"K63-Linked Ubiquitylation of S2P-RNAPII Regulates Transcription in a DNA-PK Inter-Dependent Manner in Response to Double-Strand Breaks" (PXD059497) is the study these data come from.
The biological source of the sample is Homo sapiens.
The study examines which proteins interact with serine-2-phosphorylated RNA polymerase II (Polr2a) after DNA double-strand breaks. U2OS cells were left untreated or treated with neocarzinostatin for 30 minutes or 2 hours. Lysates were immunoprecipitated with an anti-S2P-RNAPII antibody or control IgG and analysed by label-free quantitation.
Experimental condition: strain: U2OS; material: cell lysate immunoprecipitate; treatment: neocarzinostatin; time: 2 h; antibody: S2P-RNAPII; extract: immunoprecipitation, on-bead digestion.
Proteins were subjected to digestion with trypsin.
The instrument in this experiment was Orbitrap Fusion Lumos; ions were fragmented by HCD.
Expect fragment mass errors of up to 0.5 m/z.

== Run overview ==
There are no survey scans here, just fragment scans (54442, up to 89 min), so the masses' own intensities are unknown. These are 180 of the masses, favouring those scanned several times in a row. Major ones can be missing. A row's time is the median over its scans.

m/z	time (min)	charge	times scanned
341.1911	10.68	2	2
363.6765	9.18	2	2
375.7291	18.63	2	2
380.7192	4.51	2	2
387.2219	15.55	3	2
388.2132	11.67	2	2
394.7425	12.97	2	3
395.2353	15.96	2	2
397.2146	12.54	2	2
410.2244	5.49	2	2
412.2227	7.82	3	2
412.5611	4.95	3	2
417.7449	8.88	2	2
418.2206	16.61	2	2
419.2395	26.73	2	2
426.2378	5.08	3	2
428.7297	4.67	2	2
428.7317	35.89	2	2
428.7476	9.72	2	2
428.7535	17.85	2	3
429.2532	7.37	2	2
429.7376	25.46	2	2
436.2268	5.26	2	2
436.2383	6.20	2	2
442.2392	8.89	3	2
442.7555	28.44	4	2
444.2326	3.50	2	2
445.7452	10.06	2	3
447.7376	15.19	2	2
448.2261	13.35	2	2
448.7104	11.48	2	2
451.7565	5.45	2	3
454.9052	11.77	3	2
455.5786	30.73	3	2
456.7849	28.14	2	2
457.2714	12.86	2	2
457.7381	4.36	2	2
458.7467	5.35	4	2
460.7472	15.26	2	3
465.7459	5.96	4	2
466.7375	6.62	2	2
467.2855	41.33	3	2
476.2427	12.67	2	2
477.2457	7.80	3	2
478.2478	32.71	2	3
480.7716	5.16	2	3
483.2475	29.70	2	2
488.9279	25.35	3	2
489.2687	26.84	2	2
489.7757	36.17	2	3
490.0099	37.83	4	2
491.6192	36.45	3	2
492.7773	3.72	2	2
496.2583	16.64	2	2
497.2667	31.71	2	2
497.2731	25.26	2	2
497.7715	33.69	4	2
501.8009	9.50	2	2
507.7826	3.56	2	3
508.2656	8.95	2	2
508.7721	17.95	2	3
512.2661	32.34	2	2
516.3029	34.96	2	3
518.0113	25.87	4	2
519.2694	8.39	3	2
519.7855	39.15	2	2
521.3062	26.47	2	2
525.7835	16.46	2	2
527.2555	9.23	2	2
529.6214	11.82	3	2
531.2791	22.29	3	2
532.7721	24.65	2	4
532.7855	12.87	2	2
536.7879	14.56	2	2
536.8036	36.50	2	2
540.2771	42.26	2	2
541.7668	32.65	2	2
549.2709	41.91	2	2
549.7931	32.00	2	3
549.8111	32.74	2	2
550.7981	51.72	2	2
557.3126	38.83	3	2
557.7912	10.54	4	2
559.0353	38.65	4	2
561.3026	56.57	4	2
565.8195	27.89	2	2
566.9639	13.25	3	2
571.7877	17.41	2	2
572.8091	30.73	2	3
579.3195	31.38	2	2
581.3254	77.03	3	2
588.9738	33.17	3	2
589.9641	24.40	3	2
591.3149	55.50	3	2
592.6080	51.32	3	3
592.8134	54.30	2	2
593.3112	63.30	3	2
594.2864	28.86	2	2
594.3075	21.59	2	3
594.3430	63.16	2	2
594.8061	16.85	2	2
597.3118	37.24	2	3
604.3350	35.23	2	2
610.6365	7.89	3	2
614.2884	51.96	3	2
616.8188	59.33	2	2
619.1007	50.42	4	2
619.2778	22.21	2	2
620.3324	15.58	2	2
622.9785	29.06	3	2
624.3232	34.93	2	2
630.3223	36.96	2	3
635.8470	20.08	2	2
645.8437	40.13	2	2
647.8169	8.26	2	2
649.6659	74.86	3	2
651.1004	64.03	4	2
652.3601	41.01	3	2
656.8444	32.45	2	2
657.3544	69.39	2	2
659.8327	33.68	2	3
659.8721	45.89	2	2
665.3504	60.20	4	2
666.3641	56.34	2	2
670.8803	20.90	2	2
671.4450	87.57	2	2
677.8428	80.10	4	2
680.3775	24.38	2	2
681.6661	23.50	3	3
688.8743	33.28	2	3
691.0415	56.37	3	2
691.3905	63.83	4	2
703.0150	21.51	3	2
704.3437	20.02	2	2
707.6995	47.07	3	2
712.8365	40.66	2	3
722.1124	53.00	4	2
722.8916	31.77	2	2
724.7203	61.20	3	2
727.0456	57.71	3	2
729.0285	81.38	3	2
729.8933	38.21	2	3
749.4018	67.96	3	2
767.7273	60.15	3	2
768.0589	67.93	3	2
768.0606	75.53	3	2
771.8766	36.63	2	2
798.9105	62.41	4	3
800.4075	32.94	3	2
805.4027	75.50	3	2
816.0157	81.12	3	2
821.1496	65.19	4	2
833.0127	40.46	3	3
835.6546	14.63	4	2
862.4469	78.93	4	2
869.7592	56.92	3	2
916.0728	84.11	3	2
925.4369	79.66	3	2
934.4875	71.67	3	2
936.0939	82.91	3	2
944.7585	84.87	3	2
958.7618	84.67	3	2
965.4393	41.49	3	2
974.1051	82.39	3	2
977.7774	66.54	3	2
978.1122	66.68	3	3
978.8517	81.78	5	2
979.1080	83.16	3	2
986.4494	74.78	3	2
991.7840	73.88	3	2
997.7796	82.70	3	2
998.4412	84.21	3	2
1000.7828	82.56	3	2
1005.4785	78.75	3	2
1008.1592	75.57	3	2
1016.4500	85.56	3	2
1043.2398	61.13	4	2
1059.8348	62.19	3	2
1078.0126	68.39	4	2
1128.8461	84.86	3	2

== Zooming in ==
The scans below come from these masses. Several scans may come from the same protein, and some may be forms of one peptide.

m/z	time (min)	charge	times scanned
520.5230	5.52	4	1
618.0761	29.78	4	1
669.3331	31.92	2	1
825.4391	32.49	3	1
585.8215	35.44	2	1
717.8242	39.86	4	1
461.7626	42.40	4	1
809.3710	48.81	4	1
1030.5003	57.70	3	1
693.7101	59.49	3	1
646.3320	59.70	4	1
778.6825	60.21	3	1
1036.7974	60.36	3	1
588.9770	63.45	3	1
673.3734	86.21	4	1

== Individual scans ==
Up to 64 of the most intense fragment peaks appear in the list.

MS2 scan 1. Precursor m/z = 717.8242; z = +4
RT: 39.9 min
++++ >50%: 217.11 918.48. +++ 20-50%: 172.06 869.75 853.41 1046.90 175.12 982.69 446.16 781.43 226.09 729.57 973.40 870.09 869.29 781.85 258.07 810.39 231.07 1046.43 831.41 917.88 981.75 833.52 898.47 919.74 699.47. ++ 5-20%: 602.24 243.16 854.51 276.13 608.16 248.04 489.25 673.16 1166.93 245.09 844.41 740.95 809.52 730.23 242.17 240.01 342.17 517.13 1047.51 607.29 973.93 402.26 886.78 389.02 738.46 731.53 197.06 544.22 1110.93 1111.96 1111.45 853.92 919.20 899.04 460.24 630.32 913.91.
Best hit: MIQFEKEQESC[Carbamidomethyl]NMANIREYYER
Reliability: very strong
Runners-up: none
Marked peaks:
m/z 175.12: y_1
m/z 217.11: a_2
m/z 245.09: b_2
m/z 630.32: y_4
m/z 730.23: y_11^2
m/z 853.41: y_13^2
m/z 917.88: y_14^2
m/z 1046.90: y_16^2
m/z 1110.93: y_17^2 or b_18-H2O^2

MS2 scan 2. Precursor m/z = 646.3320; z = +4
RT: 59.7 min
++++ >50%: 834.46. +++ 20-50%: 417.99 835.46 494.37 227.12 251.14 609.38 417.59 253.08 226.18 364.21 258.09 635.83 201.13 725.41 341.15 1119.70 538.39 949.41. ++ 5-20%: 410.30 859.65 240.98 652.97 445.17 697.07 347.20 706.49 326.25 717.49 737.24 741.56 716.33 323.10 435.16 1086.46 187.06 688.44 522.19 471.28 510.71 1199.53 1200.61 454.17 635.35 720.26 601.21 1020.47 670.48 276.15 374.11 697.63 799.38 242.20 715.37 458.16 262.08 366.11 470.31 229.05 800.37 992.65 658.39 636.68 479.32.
Best hit: KPEVFNFSAIHLIHDPQDFAEK
Reliability: very strong
Runners-up: none
Marked peaks:
m/z 226.18: b_2
m/z 258.09: y_2-H2O
m/z 276.15: y_2
m/z 347.20: y_3
m/z 417.99: y_7^2
m/z 454.17: b_4
m/z 494.37: y_4
m/z 510.71: b_9^2
m/z 601.21: b_5
m/z 609.38: y_5
m/z 635.83: b_11^2
m/z 715.37: b_6
m/z 725.41: y_12^2
m/z 737.24: y_6
m/z 834.46: y_7
m/z 835.46: y_7 M+1
m/z 949.41: y_8
m/z 1020.47: b_9
m/z 1086.46: y_9
m/z 1199.53: y_10

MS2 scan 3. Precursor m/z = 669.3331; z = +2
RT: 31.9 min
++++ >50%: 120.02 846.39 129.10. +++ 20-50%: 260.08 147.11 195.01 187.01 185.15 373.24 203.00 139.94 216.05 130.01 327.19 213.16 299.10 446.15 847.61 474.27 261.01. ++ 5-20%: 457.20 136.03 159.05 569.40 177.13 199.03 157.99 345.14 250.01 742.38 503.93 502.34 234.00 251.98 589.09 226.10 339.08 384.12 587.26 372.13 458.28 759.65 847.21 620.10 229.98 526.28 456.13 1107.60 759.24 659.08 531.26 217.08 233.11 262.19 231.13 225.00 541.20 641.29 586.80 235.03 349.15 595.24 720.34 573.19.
Best hit: ETGGFSQEELLK
Reliability: very strong
Runners-up: none
Marked peaks:
m/z 120.02: imm F
m/z 129.10: y_1-H2O
m/z 147.11: y_1
m/z 203.00: a_2
m/z 213.16: b_2-H2O
m/z 260.08: y_2 or a_3
m/z 327.19: b_4-H2O
m/z 345.14: b_4
m/z 373.24: y_3
m/z 474.27: b_5-H2O
m/z 502.34: y_4
m/z 742.38: y_6-NH3
m/z 759.24: y_6
m/z 846.39: y_7
m/z 847.21: y_7 M+1
m/z 1107.60: y_10

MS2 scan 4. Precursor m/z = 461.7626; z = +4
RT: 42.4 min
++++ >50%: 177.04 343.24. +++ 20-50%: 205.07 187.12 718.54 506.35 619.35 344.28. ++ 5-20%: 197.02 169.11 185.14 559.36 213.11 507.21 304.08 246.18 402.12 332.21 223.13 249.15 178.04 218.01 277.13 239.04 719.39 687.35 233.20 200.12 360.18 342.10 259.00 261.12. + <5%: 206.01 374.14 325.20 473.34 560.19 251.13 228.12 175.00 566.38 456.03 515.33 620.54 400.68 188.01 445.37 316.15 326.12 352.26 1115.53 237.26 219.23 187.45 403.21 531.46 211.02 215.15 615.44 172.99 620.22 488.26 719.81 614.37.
Best hit: TLYTHIVTDIKNINAK
Reliability: very strong
Runners-up: none
Marked peaks:
m/z 187.12: a_2
m/z 197.02: b_2-H2O
m/z 200.12: y_2-H2O
m/z 215.15: b_2
m/z 332.21: y_3
m/z 360.18: b_3-H2O
m/z 445.37: y_4
m/z 559.36: y_5
m/z 560.19: y_5 M+1
m/z 687.35: y_6
m/z 1115.53: y_10

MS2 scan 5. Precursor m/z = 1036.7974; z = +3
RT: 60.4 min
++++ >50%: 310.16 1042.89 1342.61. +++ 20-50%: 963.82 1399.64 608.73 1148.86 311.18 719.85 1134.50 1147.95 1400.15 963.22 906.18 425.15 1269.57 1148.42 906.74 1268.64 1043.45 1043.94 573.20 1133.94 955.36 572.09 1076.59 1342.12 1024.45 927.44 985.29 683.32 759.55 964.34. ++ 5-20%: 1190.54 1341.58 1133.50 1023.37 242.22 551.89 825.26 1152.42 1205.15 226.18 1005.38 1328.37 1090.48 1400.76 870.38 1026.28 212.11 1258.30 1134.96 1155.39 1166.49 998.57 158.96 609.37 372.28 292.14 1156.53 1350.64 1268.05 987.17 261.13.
Best hit: DGLSDERGRDDC[Carbamidomethyl]GTFEDTGPLLQFDYK at M+2
Reliability: strong
Runners-up: none
Marked peaks:
m/z 292.14: y_2-H2O
m/z 310.16: y_2
m/z 425.15: y_3
m/z 572.09: y_4
m/z 608.73: b_11^2
m/z 683.32: y_5-NH3
m/z 906.18: b_16^2
m/z 963.82: b_17^2
m/z 1023.37: y_8
m/z 1042.89: b_19^2
m/z 1147.95: b_21^2
m/z 1268.05: b_23^2
m/z 1341.58: b_24^2

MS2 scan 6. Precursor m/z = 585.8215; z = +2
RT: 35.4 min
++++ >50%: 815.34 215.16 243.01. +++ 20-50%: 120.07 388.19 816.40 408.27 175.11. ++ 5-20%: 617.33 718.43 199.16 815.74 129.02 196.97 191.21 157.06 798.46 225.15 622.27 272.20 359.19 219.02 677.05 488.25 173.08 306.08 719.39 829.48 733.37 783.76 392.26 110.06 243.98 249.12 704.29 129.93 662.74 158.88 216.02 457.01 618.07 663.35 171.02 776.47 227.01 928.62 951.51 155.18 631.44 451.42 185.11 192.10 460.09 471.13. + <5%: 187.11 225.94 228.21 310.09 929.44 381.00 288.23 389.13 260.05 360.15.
Best hit: ELIPTEEALR
Reliability: very strong
Runners-up: none
Marked peaks:
m/z 157.06: y_1-H2O
m/z 175.11: y_1
m/z 215.16: a_2
m/z 225.15: b_2-H2O
m/z 243.01: b_2
m/z 288.23: y_2
m/z 359.19: y_3
m/z 408.27: y_7^2
m/z 488.25: y_4
m/z 617.33: y_5
m/z 718.43: y_6
m/z 719.39: y_6 M+1
m/z 798.46: y_7-NH3
m/z 815.34: y_7
m/z 928.62: y_8

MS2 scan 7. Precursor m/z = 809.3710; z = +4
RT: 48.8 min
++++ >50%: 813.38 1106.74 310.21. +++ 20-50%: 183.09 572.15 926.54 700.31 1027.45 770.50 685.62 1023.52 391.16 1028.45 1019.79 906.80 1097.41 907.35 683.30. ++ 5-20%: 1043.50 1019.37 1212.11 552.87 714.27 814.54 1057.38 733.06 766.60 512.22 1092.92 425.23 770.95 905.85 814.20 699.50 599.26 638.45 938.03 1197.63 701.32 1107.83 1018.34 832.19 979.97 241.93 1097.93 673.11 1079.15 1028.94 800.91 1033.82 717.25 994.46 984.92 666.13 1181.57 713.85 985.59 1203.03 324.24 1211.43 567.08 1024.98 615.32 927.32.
Best hit: KDGLSDERGRDDC[Carbamidomethyl]GTFEDTGPLLQFDYK
Reliability: strong
Runners-up: none
Marked peaks:
m/z 310.21: y_2
m/z 425.23: y_3
m/z 512.22: y_8^2
m/z 572.15: y_4
m/z 599.26: b_6-NH3
m/z 615.32: b_11^2
m/z 683.30: y_5-NH3
m/z 700.31: y_5
m/z 701.32: y_5 M+1
m/z 813.38: y_6
m/z 814.20: y_6 M+1
m/z 905.85: b_16^2
m/z 926.54: y_7
m/z 1023.52: y_8
m/z 1027.45: b_18^2
m/z 1106.74: b_20^2
m/z 1181.57: y_10

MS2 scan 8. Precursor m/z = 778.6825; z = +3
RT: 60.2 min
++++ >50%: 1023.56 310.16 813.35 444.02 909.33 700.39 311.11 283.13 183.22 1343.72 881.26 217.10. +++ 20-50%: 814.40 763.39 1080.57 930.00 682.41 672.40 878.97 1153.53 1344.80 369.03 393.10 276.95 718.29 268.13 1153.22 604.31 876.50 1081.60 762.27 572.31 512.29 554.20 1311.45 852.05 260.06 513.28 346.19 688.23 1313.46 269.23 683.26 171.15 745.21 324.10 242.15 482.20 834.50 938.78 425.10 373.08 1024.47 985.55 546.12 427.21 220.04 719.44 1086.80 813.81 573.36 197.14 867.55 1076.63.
Against scan 7, this peptide measures about 900.43 Da lighter. Shared peaks include that scan's y_2, y_3, y_4, y_5, y_6, y_8 and y_8^2.
Best hit: GRDDC[Carbamidomethyl]GTFEDTGPLLQFDYK
Reliability: very strong
Runners-up: none
Marked peaks:
m/z 197.14: b_2-NH3
m/z 310.16: y_2
m/z 425.10: y_3
m/z 427.21: b_4-NH3
m/z 512.29: y_8^2
m/z 572.31: y_4
m/z 604.31: b_5
m/z 700.39: y_5
m/z 745.21: b_7-NH3
m/z 762.27: b_7
m/z 813.35: y_6
m/z 909.33: b_8
m/z 1023.56: y_8
m/z 1024.47: y_8 M+1
m/z 1080.57: y_9
m/z 1081.60: y_9 M+1
m/z 1153.53: b_10
m/z 1311.45: b_12

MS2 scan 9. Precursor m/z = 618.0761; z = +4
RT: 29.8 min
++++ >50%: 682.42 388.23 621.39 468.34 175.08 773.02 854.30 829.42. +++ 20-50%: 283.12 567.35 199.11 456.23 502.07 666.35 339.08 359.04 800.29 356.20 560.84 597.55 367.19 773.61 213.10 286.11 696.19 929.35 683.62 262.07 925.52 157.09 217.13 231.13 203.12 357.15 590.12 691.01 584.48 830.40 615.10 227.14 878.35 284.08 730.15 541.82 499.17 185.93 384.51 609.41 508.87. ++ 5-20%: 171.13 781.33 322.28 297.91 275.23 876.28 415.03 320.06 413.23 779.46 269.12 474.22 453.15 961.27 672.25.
Best hit: RVVIVDPETGKEMSVYEAYRK
Reliability: very strong
Runners-up: none
Marked peaks:
m/z 269.12: y_4^2
m/z 468.34: b_4
m/z 567.35: b_5
m/z 666.35: y_5
m/z 682.42: b_6
m/z 683.62: b_6 M+1
m/z 779.46: b_7
m/z 781.33: y_13^2
m/z 829.42: y_6
m/z 830.40: y_6 M+1

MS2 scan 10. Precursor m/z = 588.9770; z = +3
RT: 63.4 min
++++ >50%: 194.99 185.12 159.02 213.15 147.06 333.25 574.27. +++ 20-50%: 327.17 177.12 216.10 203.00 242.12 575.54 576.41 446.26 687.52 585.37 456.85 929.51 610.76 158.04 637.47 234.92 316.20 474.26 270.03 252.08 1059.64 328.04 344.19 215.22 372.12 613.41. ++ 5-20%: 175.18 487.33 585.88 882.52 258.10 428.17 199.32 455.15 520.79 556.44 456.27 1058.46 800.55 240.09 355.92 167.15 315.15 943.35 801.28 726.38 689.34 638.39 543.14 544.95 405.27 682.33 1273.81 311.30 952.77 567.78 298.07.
Compared with scan 3, this peptide measures about 427.26 Da heavier. Recurring here: scan 3's y_1. Moved by the same mass: that scan's y_3 to 800.55 (y_6 here), y_4 to 929.51 (y_7 here), y_7 to 1273.81 (y_10 here).
Best hit: ETGGFSQEELLKIWK
Reliability: very strong
Runners-up: none
Marked peaks:
m/z 147.06: y_1
m/z 159.02: imm W
m/z 167.15: y_2^2
m/z 203.00: a_2
m/z 213.15: b_2-H2O
m/z 270.03: b_3-H2O
m/z 315.15: y_2-H2O
m/z 316.20: y_2-NH3
m/z 327.17: b_4-H2O
m/z 333.25: y_2
m/z 344.19: y_5^2
m/z 428.17: y_3-H2O
m/z 446.26: y_3
m/z 574.27: y_4
m/z 637.47: y_10^2
m/z 687.52: y_5
m/z 800.55: y_6
m/z 929.51: y_7
m/z 1058.46: y_8
m/z 1273.81: y_10

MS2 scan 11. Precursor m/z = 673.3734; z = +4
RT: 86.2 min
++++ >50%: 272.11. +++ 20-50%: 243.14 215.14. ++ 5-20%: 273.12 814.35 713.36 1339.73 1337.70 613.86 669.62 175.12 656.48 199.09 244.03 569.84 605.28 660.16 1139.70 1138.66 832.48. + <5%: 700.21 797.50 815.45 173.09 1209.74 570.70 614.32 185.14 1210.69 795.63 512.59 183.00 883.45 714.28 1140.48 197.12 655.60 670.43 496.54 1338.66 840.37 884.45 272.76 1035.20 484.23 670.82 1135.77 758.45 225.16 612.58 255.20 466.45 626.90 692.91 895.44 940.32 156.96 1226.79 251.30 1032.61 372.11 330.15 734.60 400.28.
Best hit: ELIPTEEALRLLDAQLATGGIVDPR
Reliability: strong
Runners-up: none
Marked peaks:
m/z 175.12: y_1
m/z 215.14: a_2
m/z 225.16: b_2-H2O
m/z 243.14: b_2
m/z 272.11: y_2
m/z 656.48: y_6
m/z 713.36: y_7
m/z 714.28: y_7 M+1
m/z 814.35: y_8
m/z 815.45: y_8 M+1
m/z 883.45: b_8

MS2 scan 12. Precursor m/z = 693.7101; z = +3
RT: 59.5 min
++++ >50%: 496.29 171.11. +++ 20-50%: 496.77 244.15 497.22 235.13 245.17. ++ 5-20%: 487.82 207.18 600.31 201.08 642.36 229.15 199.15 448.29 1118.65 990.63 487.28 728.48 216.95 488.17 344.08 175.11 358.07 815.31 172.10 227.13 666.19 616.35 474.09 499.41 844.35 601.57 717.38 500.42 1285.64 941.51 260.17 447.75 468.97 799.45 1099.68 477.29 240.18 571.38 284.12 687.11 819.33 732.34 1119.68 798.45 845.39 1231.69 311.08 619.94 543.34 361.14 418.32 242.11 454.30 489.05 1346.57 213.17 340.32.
Best hit: VVEDIEYLKFDKGPWLK
Reliability: very strong
Runners-up: none
Marked peaks:
m/z 171.11: a_2
m/z 199.15: b_2
m/z 242.11: y_2-H2O
m/z 260.17: y_2
m/z 543.34: y_4
m/z 600.31: y_5
m/z 616.35: y_10^2
m/z 728.48: y_6
m/z 990.63: y_8 or y_16^2
m/z 1118.65: y_9
m/z 1119.68: y_9 M+1
m/z 1231.69: y_10

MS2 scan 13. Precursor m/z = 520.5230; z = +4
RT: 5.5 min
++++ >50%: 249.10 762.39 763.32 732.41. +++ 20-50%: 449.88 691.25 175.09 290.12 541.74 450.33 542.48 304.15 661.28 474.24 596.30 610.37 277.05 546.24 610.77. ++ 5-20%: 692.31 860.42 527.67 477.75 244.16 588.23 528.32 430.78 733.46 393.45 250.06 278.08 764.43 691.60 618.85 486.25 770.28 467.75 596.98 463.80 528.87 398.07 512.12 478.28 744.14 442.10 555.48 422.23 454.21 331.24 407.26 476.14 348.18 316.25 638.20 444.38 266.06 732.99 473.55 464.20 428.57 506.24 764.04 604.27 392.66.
Best hit: RRLEEQAAQHKADIEER
Reliability: very strong
Runners-up: none
Marked peaks:
m/z 175.09: y_1
m/z 304.15: y_2
m/z 331.24: y_5^2
m/z 430.78: y_7^2
m/z 449.88: b_11^3
m/z 477.75: b_8^2
m/z 541.74: b_9^2
m/z 546.24: y_4
m/z 610.37: b_10^2
m/z 661.28: y_5
m/z 732.41: y_6
m/z 860.42: y_7

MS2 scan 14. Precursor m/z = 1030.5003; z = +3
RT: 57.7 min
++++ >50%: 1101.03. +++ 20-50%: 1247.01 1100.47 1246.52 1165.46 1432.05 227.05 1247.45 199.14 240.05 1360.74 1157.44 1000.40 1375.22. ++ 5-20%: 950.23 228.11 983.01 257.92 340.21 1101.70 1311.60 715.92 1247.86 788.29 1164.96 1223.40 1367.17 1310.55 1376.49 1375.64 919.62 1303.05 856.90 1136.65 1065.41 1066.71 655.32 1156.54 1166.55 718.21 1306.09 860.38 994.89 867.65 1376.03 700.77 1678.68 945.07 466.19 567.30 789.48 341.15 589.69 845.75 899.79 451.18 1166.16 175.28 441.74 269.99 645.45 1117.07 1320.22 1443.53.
Best hit: LLIEKYEPN[Deamidated]QQFLERDQMSMEGFSR
Reliability: weak
Runners-up: LLIEKYEPNQQFLERDQMSMEGFSR at M+1 (weak)
A deamidated peptide is hard to tell from a heavier isotope of the unmodified one.
Marked peaks (best match):
m/z 175.28: y_1
m/z 199.14: a_2
m/z 227.05: b_2
m/z 340.21: b_3
m/z 451.18: b_4-H2O
m/z 466.19: y_4
m/z 994.89: y_16^2
m/z 1101.03: y_18^2
m/z 1165.46: y_19^2
m/z 1247.01: y_20^2
m/z 1375.64: y_22^2
m/z 1432.05: y_23^2

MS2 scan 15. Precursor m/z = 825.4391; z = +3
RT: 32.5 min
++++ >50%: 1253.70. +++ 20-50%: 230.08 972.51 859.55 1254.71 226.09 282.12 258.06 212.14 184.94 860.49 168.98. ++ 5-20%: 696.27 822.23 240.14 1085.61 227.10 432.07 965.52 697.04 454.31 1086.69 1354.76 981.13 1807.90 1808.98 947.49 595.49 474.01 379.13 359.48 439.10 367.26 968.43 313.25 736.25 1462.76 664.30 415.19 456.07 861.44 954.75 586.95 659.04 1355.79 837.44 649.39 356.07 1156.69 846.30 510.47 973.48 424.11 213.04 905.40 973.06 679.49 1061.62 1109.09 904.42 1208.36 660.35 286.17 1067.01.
Best hit: QEPSPKPNNKTPAILYTYSGLR
Reliability: very strong
Runners-up: none
Marked peaks:
m/z 230.08: a_2
m/z 240.14: b_2-H2O
m/z 258.06: b_2
m/z 415.19: y_4-NH3
m/z 424.11: b_4-H2O
m/z 649.39: b_6-H2O
m/z 696.27: y_6
m/z 859.55: y_7
m/z 860.49: y_7 M+1
m/z 904.42: y_16^2
m/z 968.43: y_17^2
m/z 972.51: y_8
m/z 1085.61: y_9
m/z 1109.09: y_20^2
m/z 1156.69: y_10
m/z 1253.70: y_11
m/z 1254.71: y_11 M+1
m/z 1354.76: y_12
m/z 1355.79: y_12 M+1
m/z 1807.90: y_16
m/z 1808.98: y_16 M+1

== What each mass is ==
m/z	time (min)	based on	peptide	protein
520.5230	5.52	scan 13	RRLEEQAAQHKADIEER	PLEC
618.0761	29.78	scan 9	RVVIVDPETGKEMSVYEAYRK	PLEC
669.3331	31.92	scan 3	ETGGFSQEELLK	RRP1B
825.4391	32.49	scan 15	QEPSPKPNNKTPAILYTYSGLR	CPSF7
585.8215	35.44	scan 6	ELIPTEEALR	PLEC
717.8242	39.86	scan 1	MIQFEKEQESC[Carbamidomethyl]NMANIREYYER	UTP6
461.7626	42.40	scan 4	TLYTHIVTDIKNINAK	SDAD1
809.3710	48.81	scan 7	KDGLSDERGRDDC[Carbamidomethyl]GTFEDTGPLLQFDYK	RRP1B
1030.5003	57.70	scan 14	LLIEKYEPN[Deamidated]QQFLERDQMSMEGFSR (uncertain)	PLCB3
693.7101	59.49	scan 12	VVEDIEYLKFDKGPWLK	NDUFA10
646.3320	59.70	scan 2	KPEVFNFSAIHLIHDPQDFAEK	SDAD1
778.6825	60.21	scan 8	GRDDC[Carbamidomethyl]GTFEDTGPLLQFDYK	RRP1B
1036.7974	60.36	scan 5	DGLSDERGRDDC[Carbamidomethyl]GTFEDTGPLLQFDYK at M+2	RRP1B
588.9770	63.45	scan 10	ETGGFSQEELLKIWK	RRP1B
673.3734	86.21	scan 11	ELIPTEEALRLLDAQLATGGIVDPR	PLEC

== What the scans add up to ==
- Scans 2 and 4: 2 peptides of Protein SDA1 homolog (SDAD1, Q9NVU7). These scans cover residues 136-151 and 278-299 of its 687 residues.
- Scans 3, 5, 7, 8 and 10: 5 peptides of Ribosomal RNA processing protein 1 homolog B (RRP1B, Q14684). These scans cover residues 42-56 and 274-301 of its 758 residues.
- Scans 6, 9, 11 and 13: 4 peptides of Plectin (PLEC, Q15149). These scans cover residues 2015-2031, 3926-3950 and 4277-4297 of its 4684 residues.